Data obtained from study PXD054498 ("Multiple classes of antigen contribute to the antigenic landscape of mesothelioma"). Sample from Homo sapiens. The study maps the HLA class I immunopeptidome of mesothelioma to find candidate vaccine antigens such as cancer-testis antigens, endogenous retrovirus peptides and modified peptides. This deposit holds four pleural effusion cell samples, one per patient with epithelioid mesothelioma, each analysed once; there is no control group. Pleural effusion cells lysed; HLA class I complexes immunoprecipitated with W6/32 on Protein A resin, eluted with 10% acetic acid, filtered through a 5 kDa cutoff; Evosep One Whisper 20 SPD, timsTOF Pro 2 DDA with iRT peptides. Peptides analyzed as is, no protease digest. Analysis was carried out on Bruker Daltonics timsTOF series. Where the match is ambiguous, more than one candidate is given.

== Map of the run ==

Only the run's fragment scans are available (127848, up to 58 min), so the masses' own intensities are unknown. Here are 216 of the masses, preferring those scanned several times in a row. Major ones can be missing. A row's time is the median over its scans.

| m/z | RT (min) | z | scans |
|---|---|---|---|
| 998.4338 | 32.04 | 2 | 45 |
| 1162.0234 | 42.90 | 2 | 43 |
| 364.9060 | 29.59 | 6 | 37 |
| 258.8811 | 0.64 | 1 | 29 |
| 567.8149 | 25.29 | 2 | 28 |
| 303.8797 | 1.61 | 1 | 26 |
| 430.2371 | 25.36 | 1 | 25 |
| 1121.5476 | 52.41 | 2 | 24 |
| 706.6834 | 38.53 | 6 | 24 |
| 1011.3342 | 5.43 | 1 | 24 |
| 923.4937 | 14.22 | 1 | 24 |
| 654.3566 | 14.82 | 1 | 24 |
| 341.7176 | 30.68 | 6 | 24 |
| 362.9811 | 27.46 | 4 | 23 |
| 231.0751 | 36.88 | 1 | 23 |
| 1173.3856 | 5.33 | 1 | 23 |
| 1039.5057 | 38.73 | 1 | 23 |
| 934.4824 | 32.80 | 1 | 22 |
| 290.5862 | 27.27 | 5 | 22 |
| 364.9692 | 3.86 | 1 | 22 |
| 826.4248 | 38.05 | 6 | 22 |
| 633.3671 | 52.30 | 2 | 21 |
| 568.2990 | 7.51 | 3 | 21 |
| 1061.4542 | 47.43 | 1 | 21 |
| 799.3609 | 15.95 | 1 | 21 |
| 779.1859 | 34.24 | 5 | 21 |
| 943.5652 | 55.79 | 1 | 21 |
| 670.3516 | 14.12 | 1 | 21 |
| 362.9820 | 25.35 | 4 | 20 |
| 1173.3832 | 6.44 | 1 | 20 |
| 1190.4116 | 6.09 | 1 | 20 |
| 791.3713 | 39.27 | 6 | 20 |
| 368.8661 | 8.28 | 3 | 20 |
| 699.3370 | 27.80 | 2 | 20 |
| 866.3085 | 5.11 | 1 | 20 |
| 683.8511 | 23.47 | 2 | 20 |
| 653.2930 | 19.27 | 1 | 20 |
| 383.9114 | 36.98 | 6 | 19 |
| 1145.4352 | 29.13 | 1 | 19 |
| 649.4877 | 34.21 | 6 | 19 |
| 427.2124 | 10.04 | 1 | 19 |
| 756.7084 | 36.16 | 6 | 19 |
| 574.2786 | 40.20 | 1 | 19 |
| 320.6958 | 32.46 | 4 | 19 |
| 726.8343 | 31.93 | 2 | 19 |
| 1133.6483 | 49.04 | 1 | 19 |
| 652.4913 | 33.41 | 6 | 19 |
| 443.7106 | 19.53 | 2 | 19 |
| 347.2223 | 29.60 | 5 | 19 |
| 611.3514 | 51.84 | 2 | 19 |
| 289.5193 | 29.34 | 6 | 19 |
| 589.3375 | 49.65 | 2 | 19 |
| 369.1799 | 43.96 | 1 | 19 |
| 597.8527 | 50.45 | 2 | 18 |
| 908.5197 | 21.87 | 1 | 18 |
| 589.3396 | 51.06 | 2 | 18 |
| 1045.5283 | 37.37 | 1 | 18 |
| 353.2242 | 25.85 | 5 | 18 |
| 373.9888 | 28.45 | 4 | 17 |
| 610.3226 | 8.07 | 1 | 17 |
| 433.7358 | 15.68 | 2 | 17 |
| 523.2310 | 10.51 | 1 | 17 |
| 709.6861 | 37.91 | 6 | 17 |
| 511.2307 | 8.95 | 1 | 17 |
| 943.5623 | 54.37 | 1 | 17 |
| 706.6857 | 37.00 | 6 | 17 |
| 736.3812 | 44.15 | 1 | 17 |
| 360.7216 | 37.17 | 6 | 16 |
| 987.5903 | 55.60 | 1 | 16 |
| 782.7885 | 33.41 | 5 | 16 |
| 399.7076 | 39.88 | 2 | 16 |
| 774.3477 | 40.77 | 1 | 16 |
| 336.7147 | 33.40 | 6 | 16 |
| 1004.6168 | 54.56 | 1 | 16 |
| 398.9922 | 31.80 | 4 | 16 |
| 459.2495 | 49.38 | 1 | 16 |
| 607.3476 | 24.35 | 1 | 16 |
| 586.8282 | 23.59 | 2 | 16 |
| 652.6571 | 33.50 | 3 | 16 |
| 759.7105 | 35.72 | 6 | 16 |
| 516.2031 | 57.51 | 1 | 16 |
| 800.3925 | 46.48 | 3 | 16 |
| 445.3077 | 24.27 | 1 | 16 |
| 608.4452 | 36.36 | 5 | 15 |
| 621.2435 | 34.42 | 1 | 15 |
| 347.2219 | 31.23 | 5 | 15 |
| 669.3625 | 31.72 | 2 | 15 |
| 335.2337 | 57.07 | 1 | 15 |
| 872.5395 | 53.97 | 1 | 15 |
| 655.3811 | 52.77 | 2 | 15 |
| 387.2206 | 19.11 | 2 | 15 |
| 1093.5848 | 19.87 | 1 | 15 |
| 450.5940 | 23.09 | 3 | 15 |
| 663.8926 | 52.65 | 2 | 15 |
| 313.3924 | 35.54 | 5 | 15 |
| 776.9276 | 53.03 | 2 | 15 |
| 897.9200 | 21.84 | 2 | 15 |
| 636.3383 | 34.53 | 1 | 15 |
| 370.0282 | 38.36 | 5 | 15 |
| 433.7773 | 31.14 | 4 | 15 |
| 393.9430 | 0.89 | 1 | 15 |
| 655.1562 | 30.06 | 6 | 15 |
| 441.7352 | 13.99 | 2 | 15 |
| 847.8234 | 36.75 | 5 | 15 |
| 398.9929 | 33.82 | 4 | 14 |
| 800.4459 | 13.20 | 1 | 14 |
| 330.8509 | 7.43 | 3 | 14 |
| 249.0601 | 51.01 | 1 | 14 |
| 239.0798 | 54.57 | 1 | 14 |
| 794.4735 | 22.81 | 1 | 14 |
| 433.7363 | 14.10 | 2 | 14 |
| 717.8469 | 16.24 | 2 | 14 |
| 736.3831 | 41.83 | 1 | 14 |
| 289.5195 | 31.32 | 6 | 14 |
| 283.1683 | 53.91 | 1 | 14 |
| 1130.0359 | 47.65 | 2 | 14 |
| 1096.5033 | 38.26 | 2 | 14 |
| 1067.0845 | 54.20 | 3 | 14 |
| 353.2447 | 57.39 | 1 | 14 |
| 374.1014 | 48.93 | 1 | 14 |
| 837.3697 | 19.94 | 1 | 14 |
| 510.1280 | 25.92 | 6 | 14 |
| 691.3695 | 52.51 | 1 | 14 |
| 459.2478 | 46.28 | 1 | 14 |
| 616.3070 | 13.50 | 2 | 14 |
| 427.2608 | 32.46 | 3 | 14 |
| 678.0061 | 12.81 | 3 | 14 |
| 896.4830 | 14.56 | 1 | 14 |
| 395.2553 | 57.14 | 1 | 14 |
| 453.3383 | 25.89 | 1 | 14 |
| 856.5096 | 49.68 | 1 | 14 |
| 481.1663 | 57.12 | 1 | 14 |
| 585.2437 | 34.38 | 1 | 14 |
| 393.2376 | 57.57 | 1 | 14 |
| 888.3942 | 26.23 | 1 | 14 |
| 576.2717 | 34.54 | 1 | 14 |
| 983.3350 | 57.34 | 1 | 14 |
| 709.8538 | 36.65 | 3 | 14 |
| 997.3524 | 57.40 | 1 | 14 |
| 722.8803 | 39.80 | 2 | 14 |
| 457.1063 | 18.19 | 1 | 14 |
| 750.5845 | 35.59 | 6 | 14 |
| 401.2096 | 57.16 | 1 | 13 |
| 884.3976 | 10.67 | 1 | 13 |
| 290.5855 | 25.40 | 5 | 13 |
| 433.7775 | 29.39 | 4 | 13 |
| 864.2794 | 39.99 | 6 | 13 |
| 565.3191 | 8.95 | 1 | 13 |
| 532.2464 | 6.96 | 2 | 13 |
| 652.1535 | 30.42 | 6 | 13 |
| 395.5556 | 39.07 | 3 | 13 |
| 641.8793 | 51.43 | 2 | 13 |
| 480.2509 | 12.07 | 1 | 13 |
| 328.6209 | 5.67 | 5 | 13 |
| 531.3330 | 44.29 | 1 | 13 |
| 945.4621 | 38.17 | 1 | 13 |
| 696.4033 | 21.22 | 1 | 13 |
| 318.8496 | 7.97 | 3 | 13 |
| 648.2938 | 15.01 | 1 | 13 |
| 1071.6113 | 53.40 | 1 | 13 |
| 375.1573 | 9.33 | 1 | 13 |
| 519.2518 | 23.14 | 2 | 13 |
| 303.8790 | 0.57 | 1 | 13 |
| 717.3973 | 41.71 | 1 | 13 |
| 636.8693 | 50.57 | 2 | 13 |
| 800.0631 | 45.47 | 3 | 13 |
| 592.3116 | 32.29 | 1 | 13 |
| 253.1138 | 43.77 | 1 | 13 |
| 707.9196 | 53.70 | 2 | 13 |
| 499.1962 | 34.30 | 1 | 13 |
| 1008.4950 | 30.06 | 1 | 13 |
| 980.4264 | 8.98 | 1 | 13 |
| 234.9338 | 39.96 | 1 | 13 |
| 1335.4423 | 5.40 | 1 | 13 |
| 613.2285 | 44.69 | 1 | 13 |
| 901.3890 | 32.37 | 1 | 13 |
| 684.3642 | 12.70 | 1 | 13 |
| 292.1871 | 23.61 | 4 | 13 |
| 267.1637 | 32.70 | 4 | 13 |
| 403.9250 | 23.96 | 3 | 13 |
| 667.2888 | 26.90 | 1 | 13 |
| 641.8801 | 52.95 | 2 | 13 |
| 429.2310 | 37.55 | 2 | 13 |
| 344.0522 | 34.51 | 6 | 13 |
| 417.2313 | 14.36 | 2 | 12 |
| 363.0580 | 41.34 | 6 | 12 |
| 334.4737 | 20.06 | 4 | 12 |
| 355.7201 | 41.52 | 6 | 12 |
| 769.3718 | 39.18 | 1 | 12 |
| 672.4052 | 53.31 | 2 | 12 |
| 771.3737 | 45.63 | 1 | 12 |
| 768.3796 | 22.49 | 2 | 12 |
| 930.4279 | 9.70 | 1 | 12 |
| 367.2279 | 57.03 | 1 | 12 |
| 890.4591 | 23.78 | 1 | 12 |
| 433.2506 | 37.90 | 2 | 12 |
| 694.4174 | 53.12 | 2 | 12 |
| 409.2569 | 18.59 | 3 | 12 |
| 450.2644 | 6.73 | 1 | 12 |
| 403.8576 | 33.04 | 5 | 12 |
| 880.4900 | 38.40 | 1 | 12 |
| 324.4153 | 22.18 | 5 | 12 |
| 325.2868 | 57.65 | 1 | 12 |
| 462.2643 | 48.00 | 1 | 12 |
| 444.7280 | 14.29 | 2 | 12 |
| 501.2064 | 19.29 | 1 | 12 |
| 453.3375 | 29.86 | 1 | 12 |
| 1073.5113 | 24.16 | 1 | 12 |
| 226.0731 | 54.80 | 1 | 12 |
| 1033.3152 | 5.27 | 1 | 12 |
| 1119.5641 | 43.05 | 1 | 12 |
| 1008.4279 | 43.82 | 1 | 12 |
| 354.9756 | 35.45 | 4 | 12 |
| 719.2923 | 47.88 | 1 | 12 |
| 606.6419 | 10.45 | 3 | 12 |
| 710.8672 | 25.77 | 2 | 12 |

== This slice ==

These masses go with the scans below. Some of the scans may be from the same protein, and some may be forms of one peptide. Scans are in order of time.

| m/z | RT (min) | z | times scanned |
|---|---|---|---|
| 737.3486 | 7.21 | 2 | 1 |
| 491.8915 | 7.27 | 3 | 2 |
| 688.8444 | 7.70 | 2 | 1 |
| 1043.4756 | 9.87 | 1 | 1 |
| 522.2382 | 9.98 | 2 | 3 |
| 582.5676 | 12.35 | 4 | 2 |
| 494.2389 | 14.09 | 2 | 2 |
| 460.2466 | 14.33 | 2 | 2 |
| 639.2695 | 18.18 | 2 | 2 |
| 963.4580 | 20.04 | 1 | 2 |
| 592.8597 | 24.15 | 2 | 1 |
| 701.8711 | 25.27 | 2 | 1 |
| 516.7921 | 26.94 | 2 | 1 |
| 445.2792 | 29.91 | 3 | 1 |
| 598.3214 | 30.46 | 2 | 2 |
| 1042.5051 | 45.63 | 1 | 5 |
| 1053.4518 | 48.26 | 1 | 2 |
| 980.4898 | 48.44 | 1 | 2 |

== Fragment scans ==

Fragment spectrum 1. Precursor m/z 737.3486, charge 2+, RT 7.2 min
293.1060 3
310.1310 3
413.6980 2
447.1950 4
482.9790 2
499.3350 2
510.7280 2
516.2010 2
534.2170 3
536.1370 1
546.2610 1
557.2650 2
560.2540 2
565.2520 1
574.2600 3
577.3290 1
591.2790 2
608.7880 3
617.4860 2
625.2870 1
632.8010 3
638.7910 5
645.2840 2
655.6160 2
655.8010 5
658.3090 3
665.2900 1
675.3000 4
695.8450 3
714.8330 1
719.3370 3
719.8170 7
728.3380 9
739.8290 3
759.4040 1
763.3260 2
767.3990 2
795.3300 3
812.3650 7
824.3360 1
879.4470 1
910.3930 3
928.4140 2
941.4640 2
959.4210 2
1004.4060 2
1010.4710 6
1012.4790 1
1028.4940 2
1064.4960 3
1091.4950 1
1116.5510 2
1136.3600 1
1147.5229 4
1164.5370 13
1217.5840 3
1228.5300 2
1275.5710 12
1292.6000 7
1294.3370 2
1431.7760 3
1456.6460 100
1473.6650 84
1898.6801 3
What each peak is:
ion	m/z
y2 +QY	310.1310
y3 +H	447.1950
y4 +V	546.2610
y5 +E	675.3000
y6 +H	812.3650
y9 2+ +FEK	608.7880
b4	534.2170
b7 +KHE	928.4140
b9 +VH	1164.5370
b10 +Q	1292.6000
y2-NH3	293.1060
y6-NH3	795.3300
b4-H2O	516.2010
b5-NH3	645.2840
b7-H2O	910.3930
b8-NH3	1010.4710
b9-NH3	1147.5229
b9-NH3 2+	574.2600
b10-NH3	1275.5710
precursor-H2O 2+	728.3380
precursor	1473.6650
Leading candidate: QEFEKHEVHQY
Confidence: 90%
From: Dual specificity protein phosphatase 22 (DUSP22, Q9NRW4)

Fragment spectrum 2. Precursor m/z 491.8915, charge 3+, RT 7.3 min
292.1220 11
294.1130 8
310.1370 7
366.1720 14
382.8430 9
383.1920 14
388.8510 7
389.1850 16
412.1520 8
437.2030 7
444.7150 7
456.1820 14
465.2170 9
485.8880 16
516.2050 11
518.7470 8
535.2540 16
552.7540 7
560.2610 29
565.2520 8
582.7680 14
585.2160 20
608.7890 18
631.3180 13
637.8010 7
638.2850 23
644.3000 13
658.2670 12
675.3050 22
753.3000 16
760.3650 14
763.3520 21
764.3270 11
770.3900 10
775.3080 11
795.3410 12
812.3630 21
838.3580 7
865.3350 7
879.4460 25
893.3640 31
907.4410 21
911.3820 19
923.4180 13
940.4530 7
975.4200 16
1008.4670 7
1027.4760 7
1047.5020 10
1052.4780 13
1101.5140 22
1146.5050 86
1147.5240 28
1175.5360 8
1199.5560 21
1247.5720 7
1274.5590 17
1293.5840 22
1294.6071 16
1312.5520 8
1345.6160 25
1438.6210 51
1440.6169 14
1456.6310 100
The same neutral mass as scan 1, in a different charge state and at about the same time. Shared peaks include that scan's y2, y5, y6 and y9 2+.
What each peak is:
ion	m/z
y2 +QY	310.1370
y5 +EVH	675.3050
y6 +H	812.3630
y7 +K	940.4530
y8 2+ +E	535.2540
y9 2+ +F	608.7890
y10 +E	1345.6160
b8	1027.4760
b9 2+ +H	582.7680
y2-H2O	292.1220
y6-NH3	795.3410
y8-NH3	1052.4780
b4-H2O	516.2050
b5-H2O	644.3000
b7-NH3	911.3820
b10-H2O 2+	637.8010
b10-NH3 2+	638.2850
precursor-H2O 3+	485.8880
int. HEV	366.1720
Leading candidate: QEFEKHEVHQY
Confidence: 99%
From: Dual specificity protein phosphatase 22 (DUSP22, Q9NRW4)

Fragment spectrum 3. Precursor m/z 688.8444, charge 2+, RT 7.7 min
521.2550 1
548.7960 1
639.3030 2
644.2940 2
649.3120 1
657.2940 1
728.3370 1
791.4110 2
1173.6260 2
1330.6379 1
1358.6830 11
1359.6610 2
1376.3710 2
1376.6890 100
What each peak is:
ion	m/z
y4	521.2550
y7 +AAK	791.4110
b6	657.2940
b7 +A	728.3370
b6-H2O	639.3030
precursor	1376.6890
Leading candidate: EEQAKAAKKGMW
Confidence: 90%
From: Staphylococcal nuclease domain-containing protein 1 (SND1, Q7KZF4)

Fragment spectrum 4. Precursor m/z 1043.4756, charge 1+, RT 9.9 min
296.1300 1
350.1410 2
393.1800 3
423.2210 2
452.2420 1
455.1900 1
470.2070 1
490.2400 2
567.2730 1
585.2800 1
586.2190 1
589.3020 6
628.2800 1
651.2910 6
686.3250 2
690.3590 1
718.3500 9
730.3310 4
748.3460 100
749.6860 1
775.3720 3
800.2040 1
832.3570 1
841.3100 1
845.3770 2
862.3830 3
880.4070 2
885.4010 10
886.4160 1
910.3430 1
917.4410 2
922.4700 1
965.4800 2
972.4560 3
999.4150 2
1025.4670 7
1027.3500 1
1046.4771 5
What each peak is:
ion	m/z
y4	455.1900
y6 +PV	651.2910
y7 +P	748.3460
y8 +H	885.4010
y9 +S	972.4560
b3 +ASH	296.1300
b4 +P	393.1800
b5 +P	490.2400
b6 +V	589.3020
b7 +E	718.3500
b8 +G	775.3720
b9 +S	862.3830
y7-H2O	730.3310
a7	690.3590
precursor-H2O	1025.4670
int. PPVE	423.2210
int. PPVEGS	567.2730
y8 isotope	886.4160
Leading candidate: ASHPPVEGSY
Confidence: 99%
From: Staphylococcal nuclease domain-containing protein 1 (SND1, Q7KZF4)

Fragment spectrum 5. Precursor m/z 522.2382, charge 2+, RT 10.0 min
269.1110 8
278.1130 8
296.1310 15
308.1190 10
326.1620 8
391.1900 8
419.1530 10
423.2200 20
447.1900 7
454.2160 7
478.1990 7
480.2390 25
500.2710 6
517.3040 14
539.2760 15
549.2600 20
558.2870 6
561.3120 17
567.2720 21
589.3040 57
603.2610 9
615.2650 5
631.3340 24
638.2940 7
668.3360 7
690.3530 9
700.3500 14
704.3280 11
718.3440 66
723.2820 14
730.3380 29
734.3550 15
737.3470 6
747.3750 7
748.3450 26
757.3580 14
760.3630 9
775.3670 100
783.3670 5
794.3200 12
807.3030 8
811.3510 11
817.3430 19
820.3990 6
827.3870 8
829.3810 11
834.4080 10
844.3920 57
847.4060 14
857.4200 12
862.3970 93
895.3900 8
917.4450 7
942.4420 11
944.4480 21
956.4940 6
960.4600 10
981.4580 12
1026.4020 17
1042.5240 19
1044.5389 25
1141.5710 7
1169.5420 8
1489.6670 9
The same neutral mass as scan 4, in a different charge state and at about the same time. Recurring here: scan 4's b3, b6, b7, b8, b9 and y7.
What each peak is:
ion	m/z
y2 +SY	269.1110
y7	748.3450
b3 +ASH	296.1310
b6 +PPV	589.3040
b7 +E	718.3440
b8 +G	775.3670
b9 +S	862.3970
y3-H2O	308.1190
y7-H2O	730.3380
b8-H2O	757.3580
b9-H2O	844.3920
a6	561.3120
a7	690.3530
a8	747.3750
a9	834.4080
int. PPVE	423.2200
int. PPVEG	480.2390
int. PPVEGS	567.2720
Leading candidate: ASHPPVEGSY
Confidence: 99%
From: Staphylococcal nuclease domain-containing protein 1 (SND1, Q7KZF4)

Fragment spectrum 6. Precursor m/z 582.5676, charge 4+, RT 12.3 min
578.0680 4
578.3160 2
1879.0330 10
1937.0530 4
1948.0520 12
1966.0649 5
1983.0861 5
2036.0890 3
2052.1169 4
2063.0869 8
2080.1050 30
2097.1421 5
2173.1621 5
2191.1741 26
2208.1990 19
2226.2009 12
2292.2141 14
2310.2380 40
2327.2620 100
What each peak is:
ion	m/z
b15	1879.0330
b16 +S	1966.0649
b17 +N	2080.1050
b18 +K	2208.1990
b16-H2O	1948.0520
b17-NH3	2063.0869
b18-NH3	2191.1741
a17	2052.1169
precursor-H2O 4+	578.0680
precursor-NH3 4+	578.3160
precursor	2327.2620
Leading candidate: VQRLTYRRRLSYNTASNKT
Confidence: 60%
From: Large ribosomal subunit protein eL34 (RPL34, P49207), if the peptide is right

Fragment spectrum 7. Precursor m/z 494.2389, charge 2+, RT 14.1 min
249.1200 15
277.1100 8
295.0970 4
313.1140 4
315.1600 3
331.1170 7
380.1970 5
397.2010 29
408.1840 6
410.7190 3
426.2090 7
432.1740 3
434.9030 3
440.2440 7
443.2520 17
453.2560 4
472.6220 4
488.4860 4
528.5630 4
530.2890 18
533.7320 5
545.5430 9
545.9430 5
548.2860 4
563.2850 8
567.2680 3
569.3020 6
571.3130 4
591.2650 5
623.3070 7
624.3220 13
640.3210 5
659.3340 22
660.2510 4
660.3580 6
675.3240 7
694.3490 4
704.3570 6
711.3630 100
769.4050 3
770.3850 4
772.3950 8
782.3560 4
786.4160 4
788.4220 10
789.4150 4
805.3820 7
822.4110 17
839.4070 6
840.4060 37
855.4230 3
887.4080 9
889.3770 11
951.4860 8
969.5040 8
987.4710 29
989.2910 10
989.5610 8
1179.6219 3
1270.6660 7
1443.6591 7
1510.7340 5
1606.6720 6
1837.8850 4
What each peak is:
ion	m/z
y3 +KSY	397.2010
y5 +NI	624.3220
y6 +S	711.3630
y7 +E	840.4060
b2 +FE	277.1100
b5 +SNI	591.2650
y6-NH3	694.3490
y7-H2O	822.4110
a2	249.1200
precursor	987.4710
int. SNI	315.1600
int. ESN	331.1170
int. SNIK	443.2520
Leading candidate: FESNIKSY
Confidence: 99%
From: Tetraspanin-14 (TSPAN14, Q8NG11)

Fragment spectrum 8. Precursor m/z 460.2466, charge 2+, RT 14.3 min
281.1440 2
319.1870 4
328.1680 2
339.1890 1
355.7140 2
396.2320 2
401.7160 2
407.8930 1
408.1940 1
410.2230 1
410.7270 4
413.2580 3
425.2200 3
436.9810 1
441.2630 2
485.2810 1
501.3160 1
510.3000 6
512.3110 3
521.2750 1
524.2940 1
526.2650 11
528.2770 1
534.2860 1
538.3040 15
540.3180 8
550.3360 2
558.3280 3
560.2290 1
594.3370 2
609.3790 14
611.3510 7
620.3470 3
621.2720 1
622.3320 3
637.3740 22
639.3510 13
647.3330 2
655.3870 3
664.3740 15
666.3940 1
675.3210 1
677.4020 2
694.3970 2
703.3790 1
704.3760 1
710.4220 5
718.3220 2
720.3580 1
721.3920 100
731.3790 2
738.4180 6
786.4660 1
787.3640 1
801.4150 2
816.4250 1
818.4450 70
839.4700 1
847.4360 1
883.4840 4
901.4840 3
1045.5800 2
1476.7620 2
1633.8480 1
What each peak is:
ion	m/z
y2 +VY	281.1440
y4 +RI	550.3360
y5 +N	664.3740
y6 +G	721.3920
y7 +P	818.4450
b5	526.2650
b6 +I	639.3510
b7 +V	738.4180
y5-NH3	647.3330
y6-NH3	704.3760
y7-NH3	801.4150
b6-NH3	622.3320
a6	611.3510
a7	710.4220
int. GNR	328.1680
int. PGNR	425.2200
int. PGNRI	538.3040
int. PGNRIV	637.3740
Leading candidate: TPGNRIVY
Confidence: 99%
From: Large ribosomal subunit protein eL34 (RPL34, P49207)

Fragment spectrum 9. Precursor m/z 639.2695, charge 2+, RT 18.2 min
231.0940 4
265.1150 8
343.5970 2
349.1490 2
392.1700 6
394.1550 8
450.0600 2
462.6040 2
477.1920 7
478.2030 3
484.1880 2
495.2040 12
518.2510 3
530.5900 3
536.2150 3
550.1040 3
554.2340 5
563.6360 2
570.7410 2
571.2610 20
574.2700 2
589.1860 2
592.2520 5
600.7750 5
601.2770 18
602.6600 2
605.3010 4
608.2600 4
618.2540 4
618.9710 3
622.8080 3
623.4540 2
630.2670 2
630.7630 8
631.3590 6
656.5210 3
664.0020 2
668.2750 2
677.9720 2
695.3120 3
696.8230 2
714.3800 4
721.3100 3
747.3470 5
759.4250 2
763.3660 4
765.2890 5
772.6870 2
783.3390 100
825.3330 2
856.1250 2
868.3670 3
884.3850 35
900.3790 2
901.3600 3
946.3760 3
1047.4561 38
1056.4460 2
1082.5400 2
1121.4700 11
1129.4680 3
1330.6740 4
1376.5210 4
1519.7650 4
What each peak is:
ion	m/z
y5	571.2610
y7 +PD	783.3390
y7 2+	392.1700
y8 +T	884.3850
y9 +Y	1047.4561
b2 +TE	231.0940
b3 +Y	394.1550
b4 +T	495.2040
b5 +P	592.2520
y5-NH3	554.2340
y6-H2O	668.2750
b4-H2O	477.1920
b8-H2O	900.3790
b8-NH3	901.3600
precursor-H2O 2+	630.2670
precursor-NH3 2+	630.7630
int. YT	265.1150
int. PDPNHG	618.2540
b4-H2O isotope	478.2030
Leading candidate: TEYTPDPNHGF
Confidence: 99%
From: GPI-anchor transamidase component PIGT (PIGT, Q969N2)

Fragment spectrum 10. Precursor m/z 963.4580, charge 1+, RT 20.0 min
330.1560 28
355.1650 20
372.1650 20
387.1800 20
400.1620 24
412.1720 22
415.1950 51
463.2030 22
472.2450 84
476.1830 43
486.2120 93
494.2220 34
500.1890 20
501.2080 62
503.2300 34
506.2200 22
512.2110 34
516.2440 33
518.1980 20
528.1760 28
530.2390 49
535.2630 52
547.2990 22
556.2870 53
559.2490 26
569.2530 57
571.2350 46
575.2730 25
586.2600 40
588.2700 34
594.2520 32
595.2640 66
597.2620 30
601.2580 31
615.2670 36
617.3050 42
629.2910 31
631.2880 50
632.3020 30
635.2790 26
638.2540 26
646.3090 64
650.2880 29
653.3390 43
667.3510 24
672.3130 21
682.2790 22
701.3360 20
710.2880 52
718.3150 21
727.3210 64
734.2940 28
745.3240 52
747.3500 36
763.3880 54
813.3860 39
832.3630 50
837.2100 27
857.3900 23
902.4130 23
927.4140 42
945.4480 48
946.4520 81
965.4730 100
What each peak is:
ion	m/z
y5	535.2630
y6 +D	650.2880
y7 +L	763.3880
b5	530.2390
b6 +T	631.2880
b7 +N	745.3240
b8 +S	832.3630
b7-H2O	727.3210
precursor-H2O	945.4480
int. LDT	330.1560
b6 isotope	632.3020
Leading candidate: AELDTTNSL
Confidence: 99%
From: ADP-ribosylation factor-binding protein GGA3 (GGA3, Q9NZ52)

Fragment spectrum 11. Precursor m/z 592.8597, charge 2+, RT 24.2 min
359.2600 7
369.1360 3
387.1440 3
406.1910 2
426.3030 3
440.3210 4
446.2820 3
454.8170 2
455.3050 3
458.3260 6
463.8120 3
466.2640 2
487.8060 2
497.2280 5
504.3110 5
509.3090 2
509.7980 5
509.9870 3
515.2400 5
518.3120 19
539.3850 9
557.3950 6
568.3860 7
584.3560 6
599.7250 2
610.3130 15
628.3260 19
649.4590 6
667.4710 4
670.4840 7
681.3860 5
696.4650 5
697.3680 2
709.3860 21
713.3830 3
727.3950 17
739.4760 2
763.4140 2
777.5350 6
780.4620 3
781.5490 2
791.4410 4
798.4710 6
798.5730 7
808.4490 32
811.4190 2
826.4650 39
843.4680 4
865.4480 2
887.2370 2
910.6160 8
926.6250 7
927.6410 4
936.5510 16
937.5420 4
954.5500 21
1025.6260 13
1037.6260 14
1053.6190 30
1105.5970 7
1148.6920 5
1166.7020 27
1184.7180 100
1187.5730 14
What each peak is:
ion	m/z
y3 +KVL	359.2600
y4 +V	458.3260
y5 +V	557.3950
y6 +I	670.4840
y7 +K	798.5730
y8 +Q	926.6250
y8 2+	463.8120
b3 +EEQ	387.1440
b4 +K	515.2400
b5 +I	628.3260
b6 +V	727.3950
b7 +V	826.4650
b8 +K	954.5500
b9 +V	1053.6190
y4-H2O	440.3210
y7-NH3	781.5490
y8-NH3 2+	455.3050
b3-H2O	369.1360
b4-H2O	497.2280
b5-H2O	610.3130
b6-H2O	709.3860
b7-H2O	808.4490
b8-H2O	936.5510
b8-NH3	937.5420
b9-H2O 2+	518.3120
a7	798.4710
a9	1025.6260
precursor-NH3 2+	584.3560
precursor	1184.7180
int. VVKV	426.3030
y8 isotope	927.6410
Leading candidate: EEQKIVVKVL
Confidence: 99%
From: Large ribosomal subunit protein eL34 (RPL34, P49207)

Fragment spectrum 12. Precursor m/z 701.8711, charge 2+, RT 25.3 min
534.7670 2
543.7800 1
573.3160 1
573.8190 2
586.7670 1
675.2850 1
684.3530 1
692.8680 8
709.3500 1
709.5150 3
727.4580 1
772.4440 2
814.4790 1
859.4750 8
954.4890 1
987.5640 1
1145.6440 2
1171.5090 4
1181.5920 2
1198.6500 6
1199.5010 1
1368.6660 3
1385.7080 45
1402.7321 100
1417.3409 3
What each peak is:
ion	m/z
y6	772.4440
y7 +S	859.4750
y8 +K	987.5640
y10 +SA	1145.6440
y10 2+	573.3160
b11	1198.6500
b9-NH3	954.4890
b10-NH3 2+	534.7670
precursor-H2O 2+	692.8680
precursor	1402.7321
Leading candidate: QESAKSARLNLW
Confidence: 90%
From: Staphylococcal nuclease domain-containing protein 1 (SND1, Q7KZF4)

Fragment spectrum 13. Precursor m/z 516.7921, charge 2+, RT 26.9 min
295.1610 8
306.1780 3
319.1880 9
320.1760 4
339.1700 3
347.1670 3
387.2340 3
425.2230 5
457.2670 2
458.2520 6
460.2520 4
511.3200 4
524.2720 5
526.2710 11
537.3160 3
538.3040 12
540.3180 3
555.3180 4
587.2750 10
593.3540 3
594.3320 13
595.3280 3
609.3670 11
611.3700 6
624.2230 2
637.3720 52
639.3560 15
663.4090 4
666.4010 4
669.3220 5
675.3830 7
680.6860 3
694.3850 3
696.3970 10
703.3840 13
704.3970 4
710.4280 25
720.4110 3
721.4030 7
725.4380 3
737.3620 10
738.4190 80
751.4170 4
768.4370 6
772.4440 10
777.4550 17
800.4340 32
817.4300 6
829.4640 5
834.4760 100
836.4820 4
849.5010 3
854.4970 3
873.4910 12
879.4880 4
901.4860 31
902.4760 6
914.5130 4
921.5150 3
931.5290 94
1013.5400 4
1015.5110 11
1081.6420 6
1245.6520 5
Compared with scan 8, this peptide measures about 113.09 Da heavier. The peaks in common include scan 8's b5, b6 and b7. Moved by the same mass: that scan's y5 to 777.4550 (y6 here), y6 to 834.4760 (y7 here), y7 to 931.5290 (y8 here).
What each peak is:
ion	m/z
y2 +YL	295.1610
y5 +RIV	663.4090
y6 +N	777.4550
y7 +G	834.4760
y8 +P	931.5290
b5	526.2710
b6 +I	639.3560
b6 2+	320.1760
b7 +V	738.4190
b8 +Y	901.4860
y7-NH3	817.4300
y8-NH3	914.5130
b7-H2O	720.4110
b7-NH3	721.4030
a7	710.4280
a8	873.4910
int. PGNR	425.2230
int. PGNRI	538.3040
int. PGNRIV	637.3720
b8 isotope	902.4760
Leading candidate: TPGNRIVYL
Confidence: 99%
From: Large ribosomal subunit protein eL34 (RPL34, P49207)

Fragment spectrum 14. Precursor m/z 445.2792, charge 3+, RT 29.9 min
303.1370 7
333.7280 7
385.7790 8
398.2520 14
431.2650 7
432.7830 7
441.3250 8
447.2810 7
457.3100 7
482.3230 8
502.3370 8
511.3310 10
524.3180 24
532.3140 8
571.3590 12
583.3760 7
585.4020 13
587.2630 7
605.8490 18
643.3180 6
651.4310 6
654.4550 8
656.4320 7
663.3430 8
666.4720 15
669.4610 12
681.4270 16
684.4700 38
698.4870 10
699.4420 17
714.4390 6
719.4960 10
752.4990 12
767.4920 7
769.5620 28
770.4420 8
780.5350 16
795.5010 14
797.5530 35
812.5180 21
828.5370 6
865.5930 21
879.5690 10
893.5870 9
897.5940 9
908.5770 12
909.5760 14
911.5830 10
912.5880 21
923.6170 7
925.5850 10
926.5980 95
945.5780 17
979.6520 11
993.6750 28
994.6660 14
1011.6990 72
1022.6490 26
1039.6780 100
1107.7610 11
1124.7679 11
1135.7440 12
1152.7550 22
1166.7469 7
What each peak is:
ion	m/z
b4	457.3100
b5 +K	585.4020
b6 +V	684.4700
b7 +I	797.5530
b8 +E	926.5980
b9 +L	1039.6780
b10 +L	1152.7550
b8-H2O	908.5770
b8-NH3	909.5760
b9-NH3	1022.6490
b10-NH3	1135.7440
a7	769.5620
a10	1124.7679
Leading candidate: KVKTKVIELLY
Confidence: 80%
From: ADP-ribosylation factor-binding protein GGA3 (GGA3, Q9NZ52), if the peptide is right

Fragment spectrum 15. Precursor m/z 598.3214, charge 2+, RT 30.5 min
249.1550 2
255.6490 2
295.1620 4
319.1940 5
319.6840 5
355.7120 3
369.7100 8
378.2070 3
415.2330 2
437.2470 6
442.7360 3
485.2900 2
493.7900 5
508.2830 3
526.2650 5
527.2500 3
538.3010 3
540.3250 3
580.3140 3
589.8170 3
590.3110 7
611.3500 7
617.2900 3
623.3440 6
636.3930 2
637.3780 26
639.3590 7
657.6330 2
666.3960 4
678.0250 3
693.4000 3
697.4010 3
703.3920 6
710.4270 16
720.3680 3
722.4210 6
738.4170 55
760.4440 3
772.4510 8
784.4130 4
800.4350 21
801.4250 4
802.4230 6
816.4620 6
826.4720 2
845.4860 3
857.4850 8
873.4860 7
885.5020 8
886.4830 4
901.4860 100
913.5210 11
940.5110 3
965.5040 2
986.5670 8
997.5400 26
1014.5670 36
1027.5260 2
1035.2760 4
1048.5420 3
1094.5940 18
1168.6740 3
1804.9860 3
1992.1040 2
Against scan 13, this peptide measures about 163.06 Da heavier. The peaks in common include that scan's b5, b6, b7 and b8. Shifted by that mass: scan 13's y5 to 826.4720 (y6 here), y6 to 940.5110 (y7 here), y7 to 997.5400 (y8 here), y8 to 1094.5940 (y9 here).
What each peak is:
ion	m/z
y2 +LY	295.1620
y6	826.4720
y7 +N	940.5110
y8 +G	997.5400
y9 +P	1094.5940
b5	526.2650
b6 +I	639.3590
b7 +V	738.4170
b7 2+	369.7100
b8 +Y	901.4860
b9 +L	1014.5670
b8-NH3 2+	442.7360
a6	611.3500
a7	710.4270
a8	873.4860
a9	986.5670
precursor-NH3 2+	589.8170
int. PGNRI	538.3010
int. PGNRIV	637.3780
Leading candidate: TPGNRIVYLY
Confidence: 99%
From: Large ribosomal subunit protein eL34 (RPL34, P49207)

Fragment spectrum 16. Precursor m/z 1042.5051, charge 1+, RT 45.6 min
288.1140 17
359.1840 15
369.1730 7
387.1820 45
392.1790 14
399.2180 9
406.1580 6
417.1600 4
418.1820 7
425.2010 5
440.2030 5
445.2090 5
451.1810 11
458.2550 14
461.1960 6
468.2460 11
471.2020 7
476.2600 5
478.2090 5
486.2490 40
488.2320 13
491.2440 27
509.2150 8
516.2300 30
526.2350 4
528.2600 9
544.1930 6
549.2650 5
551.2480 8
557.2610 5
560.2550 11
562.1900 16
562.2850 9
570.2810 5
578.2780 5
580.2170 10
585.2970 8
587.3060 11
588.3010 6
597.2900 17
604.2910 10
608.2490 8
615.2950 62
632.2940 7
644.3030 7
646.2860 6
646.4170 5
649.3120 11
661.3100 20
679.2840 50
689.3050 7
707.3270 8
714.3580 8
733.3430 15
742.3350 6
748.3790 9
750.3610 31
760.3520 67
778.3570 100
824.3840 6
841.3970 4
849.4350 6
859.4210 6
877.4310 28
What each peak is:
ion	m/z
y4	557.2610
b3 +SEA	288.1140
b4 +V	387.1820
b5 +V	486.2490
b6 +E	615.2950
b7 +Y	778.3570
b8 +V	877.4310
b4-H2O	369.1730
b5-H2O	468.2460
b6-H2O	597.2900
b7-H2O	760.3520
b8-H2O	859.4210
a5	458.2550
a6	587.3060
a7	750.3610
a8	849.4350
int. VEY	392.1790
int. EAVV	399.2180
int. VVEY	491.2440
a6 isotope	588.3010
Leading candidate: SEAVVEYVF
Confidence: 99%
From: Staphylococcal nuclease domain-containing protein 1 (SND1, Q7KZF4)

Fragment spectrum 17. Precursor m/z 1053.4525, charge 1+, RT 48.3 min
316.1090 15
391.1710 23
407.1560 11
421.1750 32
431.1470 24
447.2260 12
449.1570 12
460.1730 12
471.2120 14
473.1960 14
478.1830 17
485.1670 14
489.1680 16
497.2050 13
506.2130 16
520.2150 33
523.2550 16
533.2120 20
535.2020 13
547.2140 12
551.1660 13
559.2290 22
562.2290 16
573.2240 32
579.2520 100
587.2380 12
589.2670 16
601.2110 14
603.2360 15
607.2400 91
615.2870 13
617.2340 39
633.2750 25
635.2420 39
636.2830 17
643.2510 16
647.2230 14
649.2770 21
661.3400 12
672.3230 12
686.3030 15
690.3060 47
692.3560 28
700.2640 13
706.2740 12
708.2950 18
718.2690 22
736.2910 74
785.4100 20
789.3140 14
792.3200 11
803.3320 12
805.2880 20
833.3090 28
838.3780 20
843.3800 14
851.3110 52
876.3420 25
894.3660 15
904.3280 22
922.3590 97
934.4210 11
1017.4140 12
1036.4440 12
What each peak is:
ion	m/z
y4	447.2260
y5 +W	633.2750
y6 +G	690.3060
b4	421.1750
b5 +W	607.2400
b6 +E	736.2910
b7 +D	851.3110
b8 +A	922.3590
y5-H2O	615.2870
y6-H2O	672.3230
y8-H2O	934.4210
b6-H2O	718.2690
b7-H2O	833.3090
b8-H2O	904.3280
a5	579.2520
a6	708.2950
a8	894.3660
precursor-NH3	1036.4440
int. EDA	316.1090
int. FGW	391.1710
int. FGWE	520.2150
Leading candidate: TDFGWEDAL
Confidence: 99%
From: Dual specificity protein phosphatase 22 (DUSP22, Q9NRW4)

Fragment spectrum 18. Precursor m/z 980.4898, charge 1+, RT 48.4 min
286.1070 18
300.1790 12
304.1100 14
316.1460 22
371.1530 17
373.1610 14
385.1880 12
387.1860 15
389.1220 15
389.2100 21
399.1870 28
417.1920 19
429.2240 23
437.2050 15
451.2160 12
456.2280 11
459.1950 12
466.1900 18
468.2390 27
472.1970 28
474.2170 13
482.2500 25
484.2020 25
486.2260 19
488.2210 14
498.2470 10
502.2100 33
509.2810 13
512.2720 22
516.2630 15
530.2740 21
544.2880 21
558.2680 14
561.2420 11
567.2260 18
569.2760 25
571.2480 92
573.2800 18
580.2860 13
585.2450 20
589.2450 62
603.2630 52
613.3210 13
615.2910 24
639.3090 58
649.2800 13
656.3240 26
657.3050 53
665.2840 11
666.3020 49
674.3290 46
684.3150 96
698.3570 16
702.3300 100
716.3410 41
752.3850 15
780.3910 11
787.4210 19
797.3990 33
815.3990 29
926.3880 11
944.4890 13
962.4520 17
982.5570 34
What each peak is:
ion	m/z
y7	752.3850
b4	387.1860
b5 +D	502.2100
b6 +T	603.2630
b7 +L	716.3410
b8 +V	815.3990
b5-H2O	484.2020
b6-H2O	585.2450
b8-H2O	797.3990
a5	474.2170
a8	787.4210
precursor-H2O	962.4520
Leading candidate: LDASDTLVF
Confidence: 90%

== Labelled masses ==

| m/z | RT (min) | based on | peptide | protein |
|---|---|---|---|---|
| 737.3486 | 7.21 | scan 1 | QEFEKHEVHQY | DUSP22 |
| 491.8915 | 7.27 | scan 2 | QEFEKHEVHQY | DUSP22 |
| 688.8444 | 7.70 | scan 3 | EEQAKAAKKGMW | SND1 |
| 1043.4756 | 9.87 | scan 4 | ASHPPVEGSY | SND1 |
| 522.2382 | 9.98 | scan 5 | ASHPPVEGSY | SND1 |
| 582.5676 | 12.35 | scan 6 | VQRLTYRRRLSYNTASNKT (uncertain) | RPL34, if the peptide is right |
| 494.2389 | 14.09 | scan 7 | FESNIKSY | TSPAN14 |
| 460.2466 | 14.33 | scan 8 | TPGNRIVY | RPL34 |
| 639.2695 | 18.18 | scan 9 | TEYTPDPNHGF | PIGT |
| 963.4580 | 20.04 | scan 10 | AELDTTNSL | GGA3 |
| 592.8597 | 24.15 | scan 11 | EEQKIVVKVL | RPL34 |
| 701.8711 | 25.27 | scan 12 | QESAKSARLNLW | SND1 |
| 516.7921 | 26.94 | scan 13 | TPGNRIVYL | RPL34 |
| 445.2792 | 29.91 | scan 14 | KVKTKVIELLY (uncertain) | GGA3, if the peptide is right |
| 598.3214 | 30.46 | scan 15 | TPGNRIVYLY | RPL34 |
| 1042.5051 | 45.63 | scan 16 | SEAVVEYVF | SND1 |
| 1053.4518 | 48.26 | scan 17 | TDFGWEDAL | DUSP22 |
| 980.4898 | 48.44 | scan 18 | LDASDTLVF | - |

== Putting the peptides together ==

- Scans 1, 2 and 17: 2 peptides of Dual specificity protein phosphatase 22 (DUSP22, Q9NRW4). These scans cover residues 107-115 and 136-146 of its 184 residues.
- Scans 3, 4, 5, 12 and 16: 4 peptides of Staphylococcal nuclease domain-containing protein 1 (SND1, Q7KZF4). These scans cover residues 153-164, 527-535, 719-728 and 882-893 of its 910 residues.
- Scans 8, 11, 13 and 15: 4 peptides of Large ribosomal subunit protein eL34 (RPL34, P49207). These scans cover residues 25-34 and 98-107 of its 117 residues. Scan 6 may belong here too.